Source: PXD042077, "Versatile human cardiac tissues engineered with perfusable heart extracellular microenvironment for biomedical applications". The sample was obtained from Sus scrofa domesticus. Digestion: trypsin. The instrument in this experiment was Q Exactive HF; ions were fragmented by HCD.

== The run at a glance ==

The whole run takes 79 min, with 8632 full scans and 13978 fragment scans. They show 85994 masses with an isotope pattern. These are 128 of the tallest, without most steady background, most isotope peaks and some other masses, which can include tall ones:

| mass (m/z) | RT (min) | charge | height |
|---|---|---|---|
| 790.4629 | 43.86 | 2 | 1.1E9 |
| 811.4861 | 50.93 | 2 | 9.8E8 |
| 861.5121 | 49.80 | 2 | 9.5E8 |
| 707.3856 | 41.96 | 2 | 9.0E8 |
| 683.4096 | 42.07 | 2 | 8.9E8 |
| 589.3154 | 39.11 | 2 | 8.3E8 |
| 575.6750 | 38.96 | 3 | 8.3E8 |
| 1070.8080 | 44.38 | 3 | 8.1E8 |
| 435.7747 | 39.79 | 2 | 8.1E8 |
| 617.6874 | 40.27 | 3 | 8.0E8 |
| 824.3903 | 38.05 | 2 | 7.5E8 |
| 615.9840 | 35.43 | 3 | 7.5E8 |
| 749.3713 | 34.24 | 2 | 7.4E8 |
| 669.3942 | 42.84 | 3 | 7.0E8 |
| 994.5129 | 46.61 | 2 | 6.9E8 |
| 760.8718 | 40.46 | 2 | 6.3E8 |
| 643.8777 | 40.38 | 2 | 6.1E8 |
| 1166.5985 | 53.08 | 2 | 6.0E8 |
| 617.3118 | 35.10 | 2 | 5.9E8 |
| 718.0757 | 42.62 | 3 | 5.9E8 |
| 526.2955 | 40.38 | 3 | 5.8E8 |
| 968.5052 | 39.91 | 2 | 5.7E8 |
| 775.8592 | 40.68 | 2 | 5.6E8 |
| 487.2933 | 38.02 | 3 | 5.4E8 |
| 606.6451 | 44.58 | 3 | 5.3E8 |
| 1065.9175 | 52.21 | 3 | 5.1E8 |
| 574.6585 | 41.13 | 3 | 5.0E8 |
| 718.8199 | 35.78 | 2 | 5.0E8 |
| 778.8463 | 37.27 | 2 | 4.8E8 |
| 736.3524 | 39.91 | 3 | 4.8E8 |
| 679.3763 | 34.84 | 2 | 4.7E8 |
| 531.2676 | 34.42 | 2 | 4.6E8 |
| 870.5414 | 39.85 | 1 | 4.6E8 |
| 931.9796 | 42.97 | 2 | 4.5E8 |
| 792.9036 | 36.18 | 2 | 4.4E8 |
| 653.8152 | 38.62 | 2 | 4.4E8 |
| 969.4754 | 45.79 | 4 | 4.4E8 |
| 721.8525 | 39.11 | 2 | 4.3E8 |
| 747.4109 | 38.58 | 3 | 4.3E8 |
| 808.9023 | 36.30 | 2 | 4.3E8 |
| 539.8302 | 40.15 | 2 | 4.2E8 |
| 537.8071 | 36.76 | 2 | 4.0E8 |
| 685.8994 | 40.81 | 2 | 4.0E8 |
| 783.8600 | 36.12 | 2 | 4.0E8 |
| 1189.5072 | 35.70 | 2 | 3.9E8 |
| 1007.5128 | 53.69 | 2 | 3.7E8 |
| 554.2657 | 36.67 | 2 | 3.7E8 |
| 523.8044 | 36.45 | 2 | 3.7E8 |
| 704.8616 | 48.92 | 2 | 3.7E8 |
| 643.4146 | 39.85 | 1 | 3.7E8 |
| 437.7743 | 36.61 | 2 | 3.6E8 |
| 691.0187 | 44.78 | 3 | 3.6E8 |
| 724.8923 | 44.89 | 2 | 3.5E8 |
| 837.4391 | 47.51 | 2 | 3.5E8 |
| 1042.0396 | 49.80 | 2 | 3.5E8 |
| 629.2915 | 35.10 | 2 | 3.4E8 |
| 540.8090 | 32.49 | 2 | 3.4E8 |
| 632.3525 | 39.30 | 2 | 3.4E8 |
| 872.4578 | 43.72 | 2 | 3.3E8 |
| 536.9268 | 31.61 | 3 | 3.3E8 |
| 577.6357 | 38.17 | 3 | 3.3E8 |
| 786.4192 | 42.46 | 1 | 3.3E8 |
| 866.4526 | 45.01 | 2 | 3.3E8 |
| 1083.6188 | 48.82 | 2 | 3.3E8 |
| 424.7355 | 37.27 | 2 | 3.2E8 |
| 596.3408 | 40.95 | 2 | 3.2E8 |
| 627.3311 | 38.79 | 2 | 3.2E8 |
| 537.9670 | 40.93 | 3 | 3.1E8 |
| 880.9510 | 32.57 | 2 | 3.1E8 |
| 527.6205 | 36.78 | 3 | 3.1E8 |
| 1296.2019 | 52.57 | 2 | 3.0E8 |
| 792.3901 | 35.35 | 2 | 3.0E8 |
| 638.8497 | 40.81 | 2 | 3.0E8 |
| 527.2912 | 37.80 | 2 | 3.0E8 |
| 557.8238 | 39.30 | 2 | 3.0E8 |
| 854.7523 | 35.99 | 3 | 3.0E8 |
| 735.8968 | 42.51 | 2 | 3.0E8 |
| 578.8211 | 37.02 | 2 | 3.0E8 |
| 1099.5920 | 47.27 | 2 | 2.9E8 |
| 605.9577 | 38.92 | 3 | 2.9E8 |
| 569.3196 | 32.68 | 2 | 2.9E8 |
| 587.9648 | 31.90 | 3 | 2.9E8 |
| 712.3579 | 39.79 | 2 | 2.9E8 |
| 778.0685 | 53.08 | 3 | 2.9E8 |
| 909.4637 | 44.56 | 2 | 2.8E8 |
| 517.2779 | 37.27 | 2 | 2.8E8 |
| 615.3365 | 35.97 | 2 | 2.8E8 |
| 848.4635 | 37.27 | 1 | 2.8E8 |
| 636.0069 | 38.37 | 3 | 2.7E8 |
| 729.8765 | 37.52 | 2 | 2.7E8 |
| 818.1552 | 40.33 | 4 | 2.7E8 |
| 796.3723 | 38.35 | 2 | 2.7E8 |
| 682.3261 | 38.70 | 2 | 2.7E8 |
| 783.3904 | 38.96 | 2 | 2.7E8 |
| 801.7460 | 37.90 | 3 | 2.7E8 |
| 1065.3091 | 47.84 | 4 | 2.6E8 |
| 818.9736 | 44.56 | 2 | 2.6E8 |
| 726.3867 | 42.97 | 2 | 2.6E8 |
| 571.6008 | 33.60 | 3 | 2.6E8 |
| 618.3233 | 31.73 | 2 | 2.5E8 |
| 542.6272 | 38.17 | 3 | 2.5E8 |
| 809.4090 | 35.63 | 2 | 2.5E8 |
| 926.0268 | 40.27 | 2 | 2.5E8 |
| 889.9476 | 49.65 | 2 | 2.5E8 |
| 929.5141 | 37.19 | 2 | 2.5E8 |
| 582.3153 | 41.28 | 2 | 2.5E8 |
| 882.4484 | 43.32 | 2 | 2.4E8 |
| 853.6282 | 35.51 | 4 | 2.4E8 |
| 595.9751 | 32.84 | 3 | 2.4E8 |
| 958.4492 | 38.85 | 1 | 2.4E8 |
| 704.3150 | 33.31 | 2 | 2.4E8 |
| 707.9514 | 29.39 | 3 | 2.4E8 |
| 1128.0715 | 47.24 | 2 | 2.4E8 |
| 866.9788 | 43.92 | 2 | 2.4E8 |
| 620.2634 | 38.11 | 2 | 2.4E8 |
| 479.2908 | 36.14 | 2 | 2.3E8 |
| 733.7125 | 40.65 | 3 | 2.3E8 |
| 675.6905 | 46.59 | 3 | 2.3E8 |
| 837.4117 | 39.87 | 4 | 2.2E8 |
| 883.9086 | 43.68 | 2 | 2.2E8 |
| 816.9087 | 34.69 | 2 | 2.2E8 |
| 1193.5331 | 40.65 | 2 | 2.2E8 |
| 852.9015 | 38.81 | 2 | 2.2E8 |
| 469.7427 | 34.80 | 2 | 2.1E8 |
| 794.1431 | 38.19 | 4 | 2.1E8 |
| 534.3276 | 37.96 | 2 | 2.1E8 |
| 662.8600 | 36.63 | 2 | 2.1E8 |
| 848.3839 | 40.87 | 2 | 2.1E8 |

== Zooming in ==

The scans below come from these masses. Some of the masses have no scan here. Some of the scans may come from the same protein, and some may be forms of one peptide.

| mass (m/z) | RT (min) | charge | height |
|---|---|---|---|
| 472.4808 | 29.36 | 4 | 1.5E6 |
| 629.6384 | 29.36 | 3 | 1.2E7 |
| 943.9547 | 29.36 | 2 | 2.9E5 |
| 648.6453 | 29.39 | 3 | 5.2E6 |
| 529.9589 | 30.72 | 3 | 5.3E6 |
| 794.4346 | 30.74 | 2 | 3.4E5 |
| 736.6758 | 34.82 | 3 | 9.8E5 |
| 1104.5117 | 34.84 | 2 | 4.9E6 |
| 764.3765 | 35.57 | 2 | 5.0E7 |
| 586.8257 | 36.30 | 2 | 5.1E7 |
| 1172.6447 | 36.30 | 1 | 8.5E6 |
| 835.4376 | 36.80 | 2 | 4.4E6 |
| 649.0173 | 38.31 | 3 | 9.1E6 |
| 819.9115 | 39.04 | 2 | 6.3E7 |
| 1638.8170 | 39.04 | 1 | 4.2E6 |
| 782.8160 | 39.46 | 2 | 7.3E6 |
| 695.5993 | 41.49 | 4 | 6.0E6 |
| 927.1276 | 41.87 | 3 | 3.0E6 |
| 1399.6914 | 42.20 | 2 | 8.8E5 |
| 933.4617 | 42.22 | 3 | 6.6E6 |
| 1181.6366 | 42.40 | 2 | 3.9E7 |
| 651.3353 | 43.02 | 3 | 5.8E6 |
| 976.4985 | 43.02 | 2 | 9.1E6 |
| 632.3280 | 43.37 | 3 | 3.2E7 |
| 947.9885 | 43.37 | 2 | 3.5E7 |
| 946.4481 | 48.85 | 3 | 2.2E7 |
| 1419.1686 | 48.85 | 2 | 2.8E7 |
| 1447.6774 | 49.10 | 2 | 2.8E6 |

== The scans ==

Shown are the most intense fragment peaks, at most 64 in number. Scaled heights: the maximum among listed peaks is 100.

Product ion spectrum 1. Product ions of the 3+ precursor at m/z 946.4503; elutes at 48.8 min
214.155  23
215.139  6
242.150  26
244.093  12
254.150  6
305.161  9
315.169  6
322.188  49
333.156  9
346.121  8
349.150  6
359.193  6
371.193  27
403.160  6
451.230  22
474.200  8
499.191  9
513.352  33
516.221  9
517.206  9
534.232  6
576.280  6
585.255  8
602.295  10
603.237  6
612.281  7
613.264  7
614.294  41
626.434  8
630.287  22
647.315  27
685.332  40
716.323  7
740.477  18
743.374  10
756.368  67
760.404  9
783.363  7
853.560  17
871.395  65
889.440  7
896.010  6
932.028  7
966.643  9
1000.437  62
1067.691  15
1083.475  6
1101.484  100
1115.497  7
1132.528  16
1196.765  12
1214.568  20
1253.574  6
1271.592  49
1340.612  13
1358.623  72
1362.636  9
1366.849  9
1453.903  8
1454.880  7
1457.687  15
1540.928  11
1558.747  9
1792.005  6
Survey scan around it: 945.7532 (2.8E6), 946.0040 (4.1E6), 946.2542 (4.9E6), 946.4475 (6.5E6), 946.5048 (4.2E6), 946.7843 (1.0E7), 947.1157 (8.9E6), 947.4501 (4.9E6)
Fragment ions: 215.139 (int(LT)), 244.093 (int(EN)), 305.161 (a3), 315.169 (int(SNI)), 322.188 (y2), 333.156 (b3), 349.150 (int(NFS)), 359.193 (int(SGLT)), 403.160 (b4-NH3), 451.230 (y3), 516.221 (b5-H2O), 517.206 (b5-NH3), 534.232 (b5), 614.294 (y4), 630.287 (b6-NH3), 647.315 (b6), 685.332 (y5), 743.374 (b7-NH3), 756.368 (y6), 760.404 (b7), 871.395 (y7), 889.440 (b8), 1000.437 (y8), 1083.475 (y9-H2O), 1101.484 (y9), 1115.497 (b10-NH3), 1132.528 (b10), 1214.568 (y10), 1253.574 (y11-H2O), 1271.592 (y11), 1340.612 (y12-H2O), 1358.623 (y12), 1362.636 (b12-H2O), 1457.687 (y13), 1558.747 (y14)
Proposed peptides:
1. ANFSNILENEFTVSGLTEDAAYEFR (confident)

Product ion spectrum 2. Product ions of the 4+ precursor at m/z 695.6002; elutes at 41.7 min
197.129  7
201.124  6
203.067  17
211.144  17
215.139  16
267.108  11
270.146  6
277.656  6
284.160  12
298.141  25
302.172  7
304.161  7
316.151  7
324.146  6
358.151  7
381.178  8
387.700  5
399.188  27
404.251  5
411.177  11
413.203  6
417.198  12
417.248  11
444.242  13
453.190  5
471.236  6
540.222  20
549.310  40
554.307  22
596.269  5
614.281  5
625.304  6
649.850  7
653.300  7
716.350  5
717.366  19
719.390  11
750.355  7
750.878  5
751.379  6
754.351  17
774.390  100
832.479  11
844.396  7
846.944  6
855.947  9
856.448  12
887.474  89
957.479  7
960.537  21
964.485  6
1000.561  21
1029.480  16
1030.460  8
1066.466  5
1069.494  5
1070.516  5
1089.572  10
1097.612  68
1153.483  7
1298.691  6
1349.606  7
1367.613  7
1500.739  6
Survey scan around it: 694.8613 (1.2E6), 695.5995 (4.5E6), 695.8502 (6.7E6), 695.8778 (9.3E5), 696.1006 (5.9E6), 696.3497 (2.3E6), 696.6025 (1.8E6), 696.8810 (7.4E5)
Fragment ions: 197.129 (int(IT-H2O)), 201.124 (int(SI)), 203.067 (b2), 211.144 (int(PL)), 215.139 (int(IT)), 267.108 (int(HE)), 277.656 (y4++), 284.160 (int(SIT-H2O)), 298.141 (b3-H2O), 302.172 (int(SIT)), 304.161 (y2), 316.151 (b3), 324.146 (int(WH)), 358.151 (int(GYH)), 387.700 (y6++), 399.188 (b4-H2O), 411.177 (int(SWH)), 413.203 (int(PLSD)), 417.198 (b4), 417.248 (y3), 444.242 (y7++), 453.190 (int(WHE)), 471.236 (int(LGYH)), 540.222 (int(SWHE)), 549.310 (y9++), 554.307 (y4), 649.850 (y12++), 717.366 (y5), 750.878 (y14++), 751.379 (y14++ M+1), 774.390 (y6), 846.944 (y16-H2O++), 855.947 (y16++), 856.448 (y16++ M+1), 887.474 (y7), 1000.561 (y8), 1069.494 (b9), 1097.612 (y9), 1298.691 (y12), 1500.739 (y14)
Proposed peptides:
1. DSITISWHEPLSDGGSPILGYHIER (confident)

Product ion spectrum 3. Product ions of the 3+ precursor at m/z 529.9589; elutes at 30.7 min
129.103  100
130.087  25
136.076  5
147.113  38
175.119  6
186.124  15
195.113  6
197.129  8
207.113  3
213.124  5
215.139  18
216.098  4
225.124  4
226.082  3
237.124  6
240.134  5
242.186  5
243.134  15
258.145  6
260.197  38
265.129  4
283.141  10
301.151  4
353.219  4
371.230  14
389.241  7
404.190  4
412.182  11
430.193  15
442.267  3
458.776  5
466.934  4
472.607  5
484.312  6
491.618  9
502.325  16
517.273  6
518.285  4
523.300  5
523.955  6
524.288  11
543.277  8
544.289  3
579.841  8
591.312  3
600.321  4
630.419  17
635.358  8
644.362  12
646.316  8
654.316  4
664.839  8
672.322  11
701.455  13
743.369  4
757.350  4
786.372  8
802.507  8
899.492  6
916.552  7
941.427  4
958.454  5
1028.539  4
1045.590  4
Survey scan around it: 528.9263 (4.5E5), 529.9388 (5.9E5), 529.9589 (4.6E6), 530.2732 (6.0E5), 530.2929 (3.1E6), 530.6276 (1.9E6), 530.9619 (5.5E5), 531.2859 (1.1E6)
Fragment ions: 129.103 (y1-H2O), 130.087 (y1-NH3), 147.113 (y1), 186.124 (int(GK)), 215.139 (int(EL-CO)), 216.098 (int(NT)), 225.124 (int(EL-H2O)), 240.134 (int(KE-H2O)), 242.186 (y2-H2O), 243.134 (int(EL)), 258.145 (int(KE)), 260.197 (y2), 283.141 (b3-H2O), 301.151 (b3), 371.230 (y3-H2O), 389.241 (y3), 412.182 (b4-H2O), 430.193 (b4), 442.267 (int(AKLE)), 458.776 (y8++), 472.607 (y12+++), 484.312 (y4-H2O), 491.618 (y13+++), 502.325 (y4), 523.300 (y9++), 523.955 (prec-H2O+++), 524.288 (prec-NH3+++), 543.277 (b5), 579.841 (y10++), 591.312 (b11-H2O++), 600.321 (b11++), 630.419 (y5), 635.358 (y11-H2O++), 644.362 (y11++), 654.316 (b6-H2O), 664.839 (b12++), 672.322 (b6), 701.455 (y6), 786.372 (b7), 802.507 (y7), 916.552 (y8), 941.427 (b9-NH3), 958.454 (b9), 1045.590 (y9)
Proposed peptides:
1. DGKELENTAKLEIK (confident)

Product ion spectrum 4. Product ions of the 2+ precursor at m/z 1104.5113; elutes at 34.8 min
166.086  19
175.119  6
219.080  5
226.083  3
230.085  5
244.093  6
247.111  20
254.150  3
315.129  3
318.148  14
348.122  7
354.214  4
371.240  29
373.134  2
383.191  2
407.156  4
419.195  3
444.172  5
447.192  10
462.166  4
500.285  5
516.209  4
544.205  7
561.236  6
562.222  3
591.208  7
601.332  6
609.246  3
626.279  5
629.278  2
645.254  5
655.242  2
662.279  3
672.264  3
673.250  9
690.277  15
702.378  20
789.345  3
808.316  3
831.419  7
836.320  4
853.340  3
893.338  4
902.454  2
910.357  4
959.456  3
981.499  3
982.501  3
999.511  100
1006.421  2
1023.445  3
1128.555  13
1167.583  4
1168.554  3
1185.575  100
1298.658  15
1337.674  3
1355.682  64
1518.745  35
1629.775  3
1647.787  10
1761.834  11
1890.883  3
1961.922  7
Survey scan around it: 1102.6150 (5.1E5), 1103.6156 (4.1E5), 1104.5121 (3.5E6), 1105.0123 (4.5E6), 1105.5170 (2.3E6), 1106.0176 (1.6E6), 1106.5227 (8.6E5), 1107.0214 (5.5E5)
Fragment ions: 175.119 (y1), 219.080 (int(M[Oxidation]A)), 226.083 (int(EN-H2O)), 244.093 (int(EN)), 247.111 (b2), 254.150 (b3-CH4SO), 315.129 (int(AEN)), 318.148 (b3), 348.122 (int(M[Oxidation]AE)), 354.214 (y3-NH3), 371.240 (y3), 373.134 (int(ENE)), 383.191 (b4-CH4SO), 407.156 (int(NEY)), 419.195 (a4), 444.172 (int(AENE)), 447.192 (b4), 462.166 (int(M[Oxidation]AEN)), 500.285 (y4), 544.205 (b5-NH3), 561.236 (b5), 601.332 (y5), 626.279 (b6-CH4SO), 629.278 (int(PAETTE)), 662.279 (a6), 672.264 (b6-H2O), 673.250 (b6-NH3), 690.277 (b6), 702.378 (y6), 789.345 (b7-CH4SO), 831.419 (y7), 836.320 (b7-NH3), 853.340 (b7), 893.338 (b8-NH3), 902.454 (y8), 910.357 (b8), 981.499 (y9-H2O), 982.501 (y9-H2O M+1), 999.511 (y9), 1006.421 (b9-NH3), 1023.445 (b9), 1128.555 (y10), 1168.554 (y11-NH3), 1185.575 (y11), 1298.658 (y12), 1337.674 (y13-H2O), 1355.682 (y13), 1518.745 (y14), 1629.775 (y15-H2O), 1647.787 (y15), 1761.834 (y16), 1890.883 (y17), 1961.922 (y18)
Proposed peptides:
1. VM[Oxidation]AENEYGIGEPAETTEPVR (confident)

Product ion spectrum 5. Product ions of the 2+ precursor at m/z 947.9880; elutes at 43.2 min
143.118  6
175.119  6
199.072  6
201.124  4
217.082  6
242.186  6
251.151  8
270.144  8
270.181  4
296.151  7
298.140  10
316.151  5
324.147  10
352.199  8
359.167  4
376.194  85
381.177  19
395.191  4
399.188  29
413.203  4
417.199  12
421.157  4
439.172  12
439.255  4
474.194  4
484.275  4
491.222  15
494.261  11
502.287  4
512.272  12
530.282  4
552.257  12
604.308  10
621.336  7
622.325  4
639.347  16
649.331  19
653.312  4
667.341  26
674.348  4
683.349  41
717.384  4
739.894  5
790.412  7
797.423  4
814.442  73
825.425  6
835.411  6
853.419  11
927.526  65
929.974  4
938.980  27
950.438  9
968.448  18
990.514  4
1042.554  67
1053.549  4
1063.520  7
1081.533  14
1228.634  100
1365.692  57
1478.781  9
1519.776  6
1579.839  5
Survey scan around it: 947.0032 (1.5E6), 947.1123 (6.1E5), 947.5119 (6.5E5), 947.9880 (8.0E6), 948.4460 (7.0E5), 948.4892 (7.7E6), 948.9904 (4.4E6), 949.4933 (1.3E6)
Fragment ions: 175.119 (y1), 199.072 (b2-H2O), 201.124 (int(VT)), 217.082 (b2), 251.151 (int(LH)), 296.151 (int(HW-CO)), 298.140 (b3-H2O), 316.151 (b3), 324.147 (int(HW)), 352.199 (int(TLH)), 359.167 (y4-NH3), 376.194 (y4), 399.188 (b4-H2O), 417.199 (b4), 439.172 (int(HWD)), 439.255 (int(DLPL)), 474.194 (y5-NH3), 491.222 (y5), 502.287 (a5), 512.272 (b5-H2O), 530.282 (b5), 552.257 (int(LHWD)), 604.308 (y6), 639.347 (a6), 649.331 (b6-H2O), 667.341 (b6), 674.348 (y12-H2O++), 683.349 (y12++), 717.384 (y7), 739.894 (y13++), 790.412 (y14++), 797.423 (y8-NH3), 814.442 (y8), 825.425 (a7), 835.411 (b7-H2O), 853.419 (b7), 927.526 (y9), 938.980 (prec-H2O++), 950.438 (b8-H2O), 968.448 (b8), 1042.554 (y10), 1063.520 (b9-H2O), 1081.533 (b9), 1228.634 (y11), 1365.692 (y12), 1478.781 (y13), 1519.776 (b13)
Proposed peptides:
1. ESVTLHWDLPLIDGGSR (confident)

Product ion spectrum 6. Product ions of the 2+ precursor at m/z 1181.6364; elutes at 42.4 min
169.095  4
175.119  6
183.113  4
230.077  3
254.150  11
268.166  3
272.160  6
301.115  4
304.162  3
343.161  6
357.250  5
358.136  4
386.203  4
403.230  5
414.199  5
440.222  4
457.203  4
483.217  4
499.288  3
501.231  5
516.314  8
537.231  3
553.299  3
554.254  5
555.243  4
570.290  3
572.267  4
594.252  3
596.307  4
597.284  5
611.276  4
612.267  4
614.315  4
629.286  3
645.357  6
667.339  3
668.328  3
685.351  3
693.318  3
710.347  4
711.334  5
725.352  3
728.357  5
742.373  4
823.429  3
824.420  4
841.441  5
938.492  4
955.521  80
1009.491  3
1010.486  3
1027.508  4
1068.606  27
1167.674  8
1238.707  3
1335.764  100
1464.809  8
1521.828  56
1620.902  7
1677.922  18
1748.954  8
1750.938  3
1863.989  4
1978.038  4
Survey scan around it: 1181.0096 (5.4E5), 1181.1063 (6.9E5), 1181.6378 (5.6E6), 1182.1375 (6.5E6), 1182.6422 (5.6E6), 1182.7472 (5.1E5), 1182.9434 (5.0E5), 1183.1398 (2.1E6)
Fragment ions: 175.119 (y1), 183.113 (b2-H2O), 230.077 (int(ND)), 254.150 (b3-H2O), 268.166 (int(PAV)), 272.160 (b3), 301.115 (int(NDA)), 304.162 (y2), 343.161 (int(IND)), 358.136 (int(NDAG)), 386.203 (y3-NH3), 403.230 (y3), 414.199 (int(AIND)), 499.288 (b5), 516.314 (y4), 553.299 (int(PNVEI)), 596.307 (b6-H2O), 597.284 (b6-NH3), 614.315 (b6), 645.357 (y5), 667.339 (b7-H2O), 668.328 (b7-NH3), 685.351 (b7), 725.352 (b8-NH3), 742.373 (b8), 823.429 (b9-H2O), 824.420 (b9-NH3), 841.441 (b9), 938.492 (y8-NH3), 955.521 (y8), 1009.491 (b11-H2O), 1010.486 (b11-NH3), 1027.508 (b11), 1068.606 (y9), 1167.674 (y10), 1238.707 (y11), 1335.764 (y12), 1464.809 (y13), 1521.828 (y14), 1620.902 (y15), 1677.922 (y16), 1748.954 (y17), 1863.989 (y18), 1978.038 (y19)
Proposed peptides:
1. ISAINDAGVGEPAVIPNVEIVER (confident)

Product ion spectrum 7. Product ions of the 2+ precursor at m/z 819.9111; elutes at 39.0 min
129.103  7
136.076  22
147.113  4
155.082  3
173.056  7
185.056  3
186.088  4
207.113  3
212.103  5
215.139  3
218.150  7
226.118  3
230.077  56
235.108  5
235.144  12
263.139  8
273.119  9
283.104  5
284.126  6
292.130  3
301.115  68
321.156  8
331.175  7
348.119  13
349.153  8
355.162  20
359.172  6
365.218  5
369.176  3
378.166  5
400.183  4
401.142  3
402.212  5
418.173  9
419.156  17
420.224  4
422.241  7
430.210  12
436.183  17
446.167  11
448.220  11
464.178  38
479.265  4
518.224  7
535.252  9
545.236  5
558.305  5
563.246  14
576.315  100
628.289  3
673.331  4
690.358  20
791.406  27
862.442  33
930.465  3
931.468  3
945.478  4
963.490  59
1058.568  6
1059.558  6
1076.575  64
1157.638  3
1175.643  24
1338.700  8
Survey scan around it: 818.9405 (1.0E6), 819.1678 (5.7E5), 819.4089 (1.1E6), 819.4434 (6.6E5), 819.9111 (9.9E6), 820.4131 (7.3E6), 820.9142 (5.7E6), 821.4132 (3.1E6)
Fragment ions: 129.103 (y1-H2O), 136.076 (imm Y), 147.113 (y1), 155.082 (int(PG)), 173.056 (b2), 186.088 (int(GGA)), 207.113 (int(AY-CO)), 212.103 (int(NP)), 215.139 (int(LT)), 218.150 (y2), 230.077 (b3), 235.108 (int(AY)), 235.144 (int(YV-CO)), 263.139 (int(YV)), 273.119 (a4), 283.104 (b4-H2O), 292.130 (int(GAY)), 301.115 (b4), 349.153 (int(GGAY)), 359.172 (int(PGGF)), 365.218 (y3), 422.241 (y4), 430.210 (int(PGGFA)), 436.183 (a5), 446.167 (b5-H2O), 464.178 (b5), 479.265 (y5), 535.252 (a6), 545.236 (b6-H2O), 563.246 (b6), 576.315 (y6), 673.331 (y7-NH3), 690.358 (y7), 791.406 (y8), 862.442 (y9), 945.478 (y10-H2O), 963.490 (y10), 1058.568 (y11-H2O), 1059.558 (y11-NH3), 1076.575 (y11), 1157.638 (y12-H2O), 1175.643 (y12), 1338.700 (y13)
Proposed peptides:
1. DGGAYVLTATNPGGFAK (confident)

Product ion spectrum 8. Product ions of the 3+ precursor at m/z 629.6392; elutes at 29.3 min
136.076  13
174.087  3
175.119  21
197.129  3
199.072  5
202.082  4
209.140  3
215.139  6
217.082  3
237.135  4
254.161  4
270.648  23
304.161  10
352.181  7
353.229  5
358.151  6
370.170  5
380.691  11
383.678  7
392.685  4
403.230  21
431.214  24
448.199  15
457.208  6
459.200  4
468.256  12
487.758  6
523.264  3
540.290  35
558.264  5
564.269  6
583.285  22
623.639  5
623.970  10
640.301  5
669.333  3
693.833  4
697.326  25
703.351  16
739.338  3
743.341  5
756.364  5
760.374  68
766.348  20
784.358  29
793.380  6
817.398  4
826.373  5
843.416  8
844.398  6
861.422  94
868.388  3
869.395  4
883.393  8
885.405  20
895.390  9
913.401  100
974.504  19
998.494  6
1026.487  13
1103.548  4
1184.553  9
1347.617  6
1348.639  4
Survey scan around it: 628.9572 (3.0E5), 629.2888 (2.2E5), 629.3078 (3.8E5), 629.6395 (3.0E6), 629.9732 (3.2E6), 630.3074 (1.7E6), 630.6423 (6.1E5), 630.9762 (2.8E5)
Fragment ions: 136.076 (imm Y), 175.119 (y1), 197.129 (int(PV)), 199.072 (int(SE-H2O)), 202.082 (int(GGS)), 215.139 (int(IT)), 217.082 (int(SE)), 237.135 (b2-NH3), 254.161 (b2), 270.648 (y4++), 304.161 (y2), 352.181 (y5++), 353.229 (b3), 358.151 (int(GYH)), 380.691 (y6++), 383.678 (b8-H2O++), 392.685 (b8++), 403.230 (y3), 431.214 (y7++), 448.199 (b9-H2O++), 457.208 (b9++), 459.200 (int(TGYH)), 468.256 (b4), 487.758 (y8++), 523.264 (y4-NH3), 540.290 (y4), 564.269 (b11++), 583.285 (b5), 623.639 (prec-H2O+++), 623.970 (prec-H2O+++ M+1), 640.301 (b6), 669.333 (a7), 697.326 (b7), 703.351 (y5), 743.341 (y6-NH3), 756.364 (a8), 760.374 (y6), 766.348 (b8-H2O), 784.358 (b8), 843.416 (y7-H2O), 844.398 (y7-NH3), 861.422 (y7), 885.405 (a9), 895.390 (b9-H2O), 913.401 (b9), 974.504 (y8), 998.494 (a10), 1026.487 (b10), 1103.548 (y9), 1184.553 (b12), 1347.617 (b13)
Proposed peptides:
1. RPVDDGGSEITGYHVER (confident)

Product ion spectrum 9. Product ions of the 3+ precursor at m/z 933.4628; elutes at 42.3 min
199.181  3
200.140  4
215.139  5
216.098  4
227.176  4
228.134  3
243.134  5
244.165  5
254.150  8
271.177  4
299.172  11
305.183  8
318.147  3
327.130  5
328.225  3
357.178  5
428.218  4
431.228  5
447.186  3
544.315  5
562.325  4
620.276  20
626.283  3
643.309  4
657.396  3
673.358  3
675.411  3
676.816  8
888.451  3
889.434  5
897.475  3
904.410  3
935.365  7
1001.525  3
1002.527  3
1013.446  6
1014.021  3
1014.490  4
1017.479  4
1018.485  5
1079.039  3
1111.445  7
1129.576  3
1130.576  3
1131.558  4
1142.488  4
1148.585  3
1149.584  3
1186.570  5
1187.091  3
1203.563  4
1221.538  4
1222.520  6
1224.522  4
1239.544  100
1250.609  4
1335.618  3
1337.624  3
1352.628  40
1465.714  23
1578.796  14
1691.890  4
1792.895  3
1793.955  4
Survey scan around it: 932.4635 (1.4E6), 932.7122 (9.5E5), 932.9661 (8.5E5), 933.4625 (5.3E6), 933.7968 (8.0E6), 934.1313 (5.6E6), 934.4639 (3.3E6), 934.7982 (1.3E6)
Fragment ions: 199.181 (int(LL-CO)), 200.140 (int(NI-CO)), 215.139 (int(TL)), 216.098 (int(NT)), 227.176 (int(LL)), 228.134 (int(NI)), 243.134 (int(IE)), 271.177 (a3), 299.172 (b3), 305.183 (y3), 328.225 (int(TLL)), 357.178 (int(NIE)), 428.218 (b4), 620.276 (y10++), 626.283 (b6-NH3), 643.309 (b6), 676.816 (y11++), 888.451 (y15-NH3++), 1013.446 (y8), 1014.021 (y17++), 1142.488 (y9), 1203.563 (b11-NH3), 1221.538 (y10-H2O), 1222.520 (y10-NH3), 1239.544 (y10), 1250.609 (y21++), 1335.618 (y11-NH3), 1352.628 (y11), 1465.714 (y12), 1578.796 (y13), 1691.890 (y14)
Proposed peptides:
1. ANIENTESFTLLIIPEC[Carbamidomethyl]NRYDTGK (confident)

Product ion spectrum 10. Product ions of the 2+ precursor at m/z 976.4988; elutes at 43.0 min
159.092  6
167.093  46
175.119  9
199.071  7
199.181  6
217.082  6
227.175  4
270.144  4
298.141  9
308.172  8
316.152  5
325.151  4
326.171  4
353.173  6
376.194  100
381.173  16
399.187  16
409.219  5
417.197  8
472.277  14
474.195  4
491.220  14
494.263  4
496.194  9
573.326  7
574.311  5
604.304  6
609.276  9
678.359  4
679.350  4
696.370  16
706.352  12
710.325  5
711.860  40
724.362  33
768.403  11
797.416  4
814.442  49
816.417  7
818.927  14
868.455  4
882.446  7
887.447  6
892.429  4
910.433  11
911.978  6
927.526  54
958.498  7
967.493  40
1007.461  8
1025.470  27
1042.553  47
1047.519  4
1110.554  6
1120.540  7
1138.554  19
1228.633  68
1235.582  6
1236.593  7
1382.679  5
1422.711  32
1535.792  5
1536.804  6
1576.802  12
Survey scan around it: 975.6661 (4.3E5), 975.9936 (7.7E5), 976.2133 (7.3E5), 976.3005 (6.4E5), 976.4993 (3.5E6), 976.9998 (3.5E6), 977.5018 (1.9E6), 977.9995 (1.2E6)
Relative to scan 5, the neutral mass is about 57.02 Da heavier. The peaks in common include that scan's y1, y4, y5, y6, y8, y9, y10 and y11. Shifted by that mass: that scan's b6 to 724.362, b8 to 1025.470, b9 to 1138.554, b13 to 1576.802, y12 to 1422.711.
Fragment ions: 159.092 (imm W), 175.119 (y1), 199.071 (b2-H2O), 199.181 (int(LI-CO)), 217.082 (b2), 227.175 (int(LI)), 298.141 (b3-H2O), 308.172 (int(LH[Carbamidomethyl])), 316.152 (b3), 326.171 (int(DLP)), 376.194 (y4), 399.187 (b4-H2O), 409.219 (int(TLH[Carbamidomethyl])), 417.197 (b4), 474.195 (y5-NH3), 491.220 (y5), 496.194 (int(H[Carbamidomethyl]WD)), 604.304 (y6), 609.276 (int(LH[Carbamidomethyl]WD)), 696.370 (a6), 706.352 (b6-H2O), 711.860 (y12++), 724.362 (b6), 768.403 (y13++), 797.416 (y8-NH3), 814.442 (y8), 818.927 (y14++), 868.455 (y15++), 892.429 (b7-H2O), 911.978 (y16++), 927.526 (y9), 967.493 (prec-H2O++), 1007.461 (b8-H2O), 1025.470 (b8), 1042.553 (y10), 1110.554 (a9), 1120.540 (b9-H2O), 1138.554 (b9), 1228.633 (y11), 1422.711 (y12), 1535.792 (y13), 1536.804 (y13 M+1), 1576.802 (b13)
Proposed peptides:
1. ESVTLH[Carbamidomethyl]WDLPLIDGGSR (fairly confident)

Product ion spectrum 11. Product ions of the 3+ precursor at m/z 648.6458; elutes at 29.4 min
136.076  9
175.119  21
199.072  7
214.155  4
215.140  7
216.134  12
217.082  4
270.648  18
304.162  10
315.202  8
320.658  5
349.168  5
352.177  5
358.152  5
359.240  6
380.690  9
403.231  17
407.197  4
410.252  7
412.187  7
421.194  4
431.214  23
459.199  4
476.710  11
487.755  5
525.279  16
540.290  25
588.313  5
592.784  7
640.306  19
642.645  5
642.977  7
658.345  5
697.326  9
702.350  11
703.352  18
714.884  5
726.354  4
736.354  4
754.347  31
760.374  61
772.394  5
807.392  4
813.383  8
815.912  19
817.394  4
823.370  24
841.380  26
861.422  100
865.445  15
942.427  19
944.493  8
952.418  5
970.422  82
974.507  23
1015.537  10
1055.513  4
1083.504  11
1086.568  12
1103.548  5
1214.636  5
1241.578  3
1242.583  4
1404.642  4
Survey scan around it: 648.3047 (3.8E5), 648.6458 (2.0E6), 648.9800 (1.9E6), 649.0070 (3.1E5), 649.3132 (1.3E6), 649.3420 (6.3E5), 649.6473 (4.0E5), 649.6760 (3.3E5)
Relative to scan 8, this peptide measures about 57.02 Da heavier. Shared peaks include that scan's y5++, y6, y6++, y7, y7++, y8, y8++ and y9. Moved by the same mass: scan 8's b3 to 410.252, b4 to 525.279, b5 to 640.306, b6 to 697.326, b7 to 754.347.
Fragment ions: 136.076 (imm Y), 175.119 (y1), 199.072 (int(SE-H2O)), 215.140 (int(IT)), 217.082 (int(SE)), 270.648 (y4++), 304.162 (y2), 320.658 (b5++), 349.168 (b6++), 352.177 (y5++), 358.152 (int(GYH)), 380.690 (y6++), 403.231 (y3), 410.252 (b3), 412.187 (b8-H2O++), 421.194 (b8++), 431.214 (y7++), 459.199 (int(TGYH)), 476.710 (b9-H2O++), 487.755 (y8++), 525.279 (b4), 540.290 (y4), 592.784 (b11++), 640.306 (b5), 642.645 (prec-H2O+++), 642.977 (prec-H2O+++ M+1), 697.326 (b6), 703.352 (y5), 726.354 (a7), 754.347 (b7), 760.374 (y6), 813.383 (a8), 823.370 (b8-H2O), 841.380 (b8), 861.422 (y7), 942.427 (a9), 952.418 (b9-H2O), 970.422 (b9), 974.507 (y8), 1055.513 (a10), 1083.504 (b10), 1103.548 (y9), 1241.578 (b12), 1242.583 (b12 M+1), 1404.642 (b13)
Proposed peptides:
1. [Carbamidomethyl]-RPVDDGGSEITGYHVER (leaning)

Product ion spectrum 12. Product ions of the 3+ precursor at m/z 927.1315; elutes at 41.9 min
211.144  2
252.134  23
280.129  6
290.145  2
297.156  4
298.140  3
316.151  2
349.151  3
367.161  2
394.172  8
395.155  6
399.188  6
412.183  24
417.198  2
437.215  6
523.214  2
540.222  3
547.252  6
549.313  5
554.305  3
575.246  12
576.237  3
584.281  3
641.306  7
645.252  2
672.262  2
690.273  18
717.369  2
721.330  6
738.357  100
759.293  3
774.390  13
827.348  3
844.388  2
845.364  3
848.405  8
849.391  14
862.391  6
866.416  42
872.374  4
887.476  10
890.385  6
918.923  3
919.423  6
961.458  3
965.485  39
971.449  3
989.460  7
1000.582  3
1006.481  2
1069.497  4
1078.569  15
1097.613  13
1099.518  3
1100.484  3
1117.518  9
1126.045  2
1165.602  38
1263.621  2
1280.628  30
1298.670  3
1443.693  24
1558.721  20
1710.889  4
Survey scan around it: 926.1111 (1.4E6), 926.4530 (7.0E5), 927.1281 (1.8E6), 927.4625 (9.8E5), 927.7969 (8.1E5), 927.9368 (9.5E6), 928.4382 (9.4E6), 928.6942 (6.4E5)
The same neutral mass as scan 2, in a different charge state and at about the same time. Recurring here: scan 2's b4, b9, y4, y5, y6, y7, y9 and y9++.
Fragment ions: 298.140 (b3-H2O), 316.151 (b3), 399.188 (b4-H2O), 417.198 (b4), 549.313 (y9++), 554.305 (y4), 717.369 (y5), 774.390 (y6), 887.476 (y7), 1069.497 (b9), 1097.613 (y9), 1710.889 (y16)
Proposed peptides:
1. DSITISWHEPLSDGGSPILGYHIER (fairly confident)

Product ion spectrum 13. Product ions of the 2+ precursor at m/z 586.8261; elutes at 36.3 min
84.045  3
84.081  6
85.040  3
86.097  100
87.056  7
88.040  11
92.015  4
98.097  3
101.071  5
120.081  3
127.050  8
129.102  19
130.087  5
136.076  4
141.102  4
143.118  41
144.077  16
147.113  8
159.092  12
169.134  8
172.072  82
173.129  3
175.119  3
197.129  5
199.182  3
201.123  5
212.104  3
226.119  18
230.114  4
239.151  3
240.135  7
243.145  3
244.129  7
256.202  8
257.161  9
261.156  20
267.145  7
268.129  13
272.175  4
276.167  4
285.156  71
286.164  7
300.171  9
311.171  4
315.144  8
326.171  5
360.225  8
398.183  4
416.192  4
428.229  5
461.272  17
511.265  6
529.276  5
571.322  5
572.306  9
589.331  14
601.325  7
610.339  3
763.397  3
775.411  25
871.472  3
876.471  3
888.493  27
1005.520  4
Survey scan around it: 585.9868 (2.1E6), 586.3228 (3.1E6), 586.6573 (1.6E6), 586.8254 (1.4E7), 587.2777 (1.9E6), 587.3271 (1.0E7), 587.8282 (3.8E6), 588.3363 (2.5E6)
Fragment ions: 84.045 (imm Q-NH3), 84.081 (imm K-NH3), 86.097 (imm L/I), 87.056 (a1), 101.071 (imm Q), 129.102 (y1-H2O), 130.087 (y1-NH3), 144.077 (a2), 147.113 (y1), 159.092 (imm W), 172.072 (b2), 173.129 (int(TV-CO)), 201.123 (int(TV)), 212.104 (int(QT-H2O)), 230.114 (int(QT)), 243.145 (y2-H2O), 244.129 (y2-NH3), 257.161 (a3), 261.156 (y2), 267.145 (b3-H2O), 268.129 (b3-NH3), 272.175 (int(LW-CO)), 285.156 (b3), 286.164 (y5-H2O++), 300.171 (int(LW)), 315.144 (int(WQ)), 360.225 (y3), 398.183 (int(WQT-H2O)), 416.192 (int(WQT)), 428.229 (int(LWQ)), 461.272 (y4), 529.276 (int(LWQT)), 571.322 (y5-H2O), 572.306 (y5-NH3), 589.331 (y5), 775.411 (y6), 871.472 (y7-NH3), 888.493 (y7)
Proposed peptides:
1. NGILWQTVNK (confident)

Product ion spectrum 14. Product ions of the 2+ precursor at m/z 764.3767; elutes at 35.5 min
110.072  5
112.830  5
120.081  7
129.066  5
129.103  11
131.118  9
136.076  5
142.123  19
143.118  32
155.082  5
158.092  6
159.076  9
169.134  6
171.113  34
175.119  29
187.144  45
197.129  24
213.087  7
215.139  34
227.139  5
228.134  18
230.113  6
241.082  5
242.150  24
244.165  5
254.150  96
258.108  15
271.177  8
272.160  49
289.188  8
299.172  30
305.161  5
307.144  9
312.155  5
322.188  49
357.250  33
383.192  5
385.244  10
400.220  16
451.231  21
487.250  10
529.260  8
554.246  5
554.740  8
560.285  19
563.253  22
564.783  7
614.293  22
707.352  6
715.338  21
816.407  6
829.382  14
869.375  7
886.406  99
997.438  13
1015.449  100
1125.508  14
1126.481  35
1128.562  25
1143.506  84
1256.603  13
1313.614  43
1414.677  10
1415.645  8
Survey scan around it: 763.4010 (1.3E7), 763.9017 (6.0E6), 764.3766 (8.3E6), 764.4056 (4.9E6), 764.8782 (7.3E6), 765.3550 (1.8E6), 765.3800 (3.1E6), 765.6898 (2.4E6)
Fragment ions: 120.081 (imm F), 136.076 (imm Y), 143.118 (int(GL-CO)), 158.092 (y1-NH3), 159.076 (int(TG)), 171.113 (int(GL)), 175.119 (y1), 187.144 (a2), 197.129 (b2-H2O), 215.139 (b2), 230.113 (int(QE-CO)), 242.150 (int(LQ)), 244.165 (a3), 254.150 (b3-H2O), 258.108 (int(QE)), 272.160 (b3), 299.172 (int(GLQ)), 305.161 (y2-NH3), 322.188 (y2), 357.250 (a4), 385.244 (b4), 400.220 (int(TGLQ)), 451.231 (y3), 563.253 (y9-H2O++), 614.293 (y4), 715.338 (y5), 829.382 (y6), 869.375 (y7-NH3), 886.406 (y7), 997.438 (y8-H2O), 1015.449 (y8), 1125.508 (y9-H2O), 1126.481 (y9-NH3), 1143.506 (y9), 1256.603 (y10), 1313.614 (y11)
Proposed peptides:
1. ITGLQEGNTYEFR (confident)

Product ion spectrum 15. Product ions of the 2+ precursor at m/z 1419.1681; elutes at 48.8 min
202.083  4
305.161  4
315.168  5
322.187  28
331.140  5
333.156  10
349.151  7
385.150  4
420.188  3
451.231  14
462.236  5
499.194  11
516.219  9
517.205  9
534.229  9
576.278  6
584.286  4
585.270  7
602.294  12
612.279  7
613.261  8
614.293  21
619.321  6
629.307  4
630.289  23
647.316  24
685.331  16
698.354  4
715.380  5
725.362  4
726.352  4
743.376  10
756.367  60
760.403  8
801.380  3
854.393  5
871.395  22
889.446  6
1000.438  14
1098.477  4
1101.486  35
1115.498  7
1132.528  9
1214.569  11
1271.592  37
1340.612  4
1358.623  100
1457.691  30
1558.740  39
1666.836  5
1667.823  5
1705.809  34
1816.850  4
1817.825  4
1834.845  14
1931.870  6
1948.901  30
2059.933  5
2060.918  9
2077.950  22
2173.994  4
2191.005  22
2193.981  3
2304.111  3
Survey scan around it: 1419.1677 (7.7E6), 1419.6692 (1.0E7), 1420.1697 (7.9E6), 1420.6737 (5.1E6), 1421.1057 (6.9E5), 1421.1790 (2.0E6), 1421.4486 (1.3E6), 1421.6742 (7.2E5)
Same neutral mass as scan 1, in a different charge state and at about the same time. The peaks in common include that scan's y7, y8, y9, y10, y11, y12, y13 and y14.
Fragment ions: 202.083 (int(SN)), 305.161 (a3), 315.168 (int(SNI)), 322.187 (y2), 331.140 (int(NFS-H2O)), 333.156 (b3), 349.151 (int(NFS)), 420.188 (b4), 451.231 (y3), 462.236 (int(FSNI)), 516.219 (b5-H2O), 517.205 (b5-NH3), 534.229 (b5), 614.293 (y4), 619.321 (a6), 629.307 (b6-H2O), 630.289 (b6-NH3), 647.316 (b6), 685.331 (y5), 743.376 (b7-NH3), 756.367 (y6), 760.403 (b7), 871.395 (y7), 889.446 (b8), 1000.438 (y8), 1101.486 (y9), 1115.498 (b10-NH3), 1132.528 (b10), 1214.569 (y10), 1271.592 (y11), 1340.612 (y12-H2O), 1358.623 (y12), 1457.691 (y13), 1558.740 (y14), 1705.809 (y15), 1816.850 (y16-H2O), 1817.825 (y16-NH3), 1834.845 (y16), 1931.870 (y17-NH3), 1948.901 (y17), 2059.933 (y18-H2O), 2060.918 (y18-NH3), 2077.950 (y18), 2173.994 (y19-NH3), 2191.005 (y19), 2304.111 (y20)
Proposed peptides:
1. ANFSNILENEFTVSGLTEDAAYEFR (confident)

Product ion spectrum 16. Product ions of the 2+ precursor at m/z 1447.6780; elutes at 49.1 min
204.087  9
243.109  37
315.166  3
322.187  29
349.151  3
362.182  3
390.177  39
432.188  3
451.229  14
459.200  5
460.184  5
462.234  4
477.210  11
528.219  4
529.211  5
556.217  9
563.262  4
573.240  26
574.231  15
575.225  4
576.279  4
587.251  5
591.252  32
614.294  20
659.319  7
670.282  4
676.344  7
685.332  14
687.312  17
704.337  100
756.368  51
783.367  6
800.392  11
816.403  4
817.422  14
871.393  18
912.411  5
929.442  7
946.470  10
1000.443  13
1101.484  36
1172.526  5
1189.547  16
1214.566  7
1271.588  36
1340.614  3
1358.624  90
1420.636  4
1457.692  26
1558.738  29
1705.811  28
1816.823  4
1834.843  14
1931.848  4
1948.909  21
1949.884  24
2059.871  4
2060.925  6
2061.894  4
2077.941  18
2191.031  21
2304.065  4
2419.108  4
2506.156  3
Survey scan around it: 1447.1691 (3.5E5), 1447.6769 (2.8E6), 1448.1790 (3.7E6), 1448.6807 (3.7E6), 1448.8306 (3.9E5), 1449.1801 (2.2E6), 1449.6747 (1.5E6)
Compared with scan 1, the neutral mass is about 57.01 Da heavier. Recurring here: scan 1's y7, y8, y9, y10, y11, y12, y13 and y14. Moved by the same mass: scan 1's b3 to 390.177, b5 to 591.252, b6 to 704.337, b7 to 817.422, b8 to 946.470.
Fragment ions: 243.109 (b2), 315.166 (int(SNI)), 322.187 (y2), 349.151 (int(NFS)), 362.182 (a3), 390.177 (b3), 451.229 (y3), 459.200 (b4-H2O), 460.184 (b4-NH3), 462.234 (int(FSNI)), 477.210 (b4), 573.240 (b5-H2O), 574.231 (b5-NH3), 591.252 (b5), 614.294 (y4), 676.344 (a6), 685.332 (y5), 687.312 (b6-NH3), 704.337 (b6), 756.368 (y6), 800.392 (b7-NH3), 817.422 (b7), 871.393 (y7), 929.442 (b8-NH3), 946.470 (b8), 1000.443 (y8), 1101.484 (y9), 1172.526 (b10-NH3), 1189.547 (b10), 1214.566 (y10), 1271.588 (y11), 1340.614 (y12-H2O), 1358.624 (y12), 1420.636 (b12-NH3), 1457.692 (y13), 1558.738 (y14), 1705.811 (y15), 1816.823 (y16-H2O), 1834.843 (y16), 1931.848 (y17-NH3), 1948.909 (y17), 2060.925 (y18-NH3), 2077.941 (y18), 2191.031 (y19)
Proposed peptides:
1. [Carbamidomethyl]-ANFSNILENEFTVSGLTEDAAYEFR (leaning)

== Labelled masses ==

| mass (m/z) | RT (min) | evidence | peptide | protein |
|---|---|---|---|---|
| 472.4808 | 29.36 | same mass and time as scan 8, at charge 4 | RPVDDGGSEITGYHVER | Titin (A0A8D0P1X1) |
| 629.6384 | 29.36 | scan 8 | RPVDDGGSEITGYHVER | Titin (A0A8D0P1X1) |
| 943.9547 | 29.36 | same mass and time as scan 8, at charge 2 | RPVDDGGSEITGYHVER | Titin (A0A8D0P1X1) |
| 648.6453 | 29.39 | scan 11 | [Carbamidomethyl]-RPVDDGGSEITGYHVER (uncertain) | Titin (A0A8D0P1X1), if the peptide is right |
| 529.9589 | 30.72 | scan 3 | DGKELENTAKLEIK | Titin (A0A8D0P1X1) |
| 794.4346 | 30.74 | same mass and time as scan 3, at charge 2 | DGKELENTAKLEIK | Titin (A0A8D0P1X1) |
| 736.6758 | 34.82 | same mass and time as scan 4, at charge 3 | VM[Oxidation]AENEYGIGEPAETTEPVR | Titin (A0A8D0P1X1) |
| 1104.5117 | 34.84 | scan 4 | VM[Oxidation]AENEYGIGEPAETTEPVR | Titin (A0A8D0P1X1) |
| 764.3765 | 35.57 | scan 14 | ITGLQEGNTYEFR | Titin (A0A8D0P1X1) |
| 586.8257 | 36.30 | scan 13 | NGILWQTVNK | Titin (A0A8D0P1X1) |
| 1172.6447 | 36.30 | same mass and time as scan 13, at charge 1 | NGILWQTVNK | Titin (A0A8D0P1X1) |
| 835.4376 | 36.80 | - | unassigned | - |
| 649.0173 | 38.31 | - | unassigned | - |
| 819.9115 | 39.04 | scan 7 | DGGAYVLTATNPGGFAK | Titin (A0A8D0P1X1) |
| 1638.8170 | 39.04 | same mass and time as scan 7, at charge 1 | DGGAYVLTATNPGGFAK | Titin (A0A8D0P1X1) |
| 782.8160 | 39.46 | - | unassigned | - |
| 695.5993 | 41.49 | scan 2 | DSITISWHEPLSDGGSPILGYHIER | Titin (A0A8D0P1X1) |
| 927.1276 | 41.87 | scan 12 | DSITISWHEPLSDGGSPILGYHIER | Titin (A0A8D0P1X1) |
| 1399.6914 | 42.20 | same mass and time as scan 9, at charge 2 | ANIENTESFTLLIIPEC[Carbamidomethyl]NRYDTGK | Titin (A0A8D0P1X1) |
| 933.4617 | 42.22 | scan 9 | ANIENTESFTLLIIPEC[Carbamidomethyl]NRYDTGK | Titin (A0A8D0P1X1) |
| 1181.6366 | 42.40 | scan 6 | ISAINDAGVGEPAVIPNVEIVER | Titin (A0A8D0P1X1) |
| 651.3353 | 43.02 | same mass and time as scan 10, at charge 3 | ESVTLH[Carbamidomethyl]WDLPLIDGGSR | Titin (A0A8D0P1X1) |
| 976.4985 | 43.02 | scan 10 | ESVTLH[Carbamidomethyl]WDLPLIDGGSR | Titin (A0A8D0P1X1) |
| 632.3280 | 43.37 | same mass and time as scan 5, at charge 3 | ESVTLHWDLPLIDGGSR | Titin (A0A8D0P1X1) |
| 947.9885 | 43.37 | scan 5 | ESVTLHWDLPLIDGGSR | Titin (A0A8D0P1X1) |
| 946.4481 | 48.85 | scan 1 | ANFSNILENEFTVSGLTEDAAYEFR | Titin (A0A8D0P1X1) |
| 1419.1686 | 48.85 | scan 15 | ANFSNILENEFTVSGLTEDAAYEFR | Titin (A0A8D0P1X1) |
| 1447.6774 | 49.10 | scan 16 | [Carbamidomethyl]-ANFSNILENEFTVSGLTEDAAYEFR (uncertain) | Titin (A0A8D0P1X1), if the peptide is right |

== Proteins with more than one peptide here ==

- Scans 1, 2, 3, 4, 5, 6, 7, 8, 9, 10, 12, 13, 14 and 15: 11 peptides of Titin (A0A8D0P1X1). These scans cover residues 14202-14218, 14241-14253, 14356-14378, 14429-14452, 14490-14506, 14549-14568, 14881-14905, 14909-14918, 15014-15038, 15106-15119 and 15136-15152 of its 27034 residues. Scans 11 and 16 may belong here too.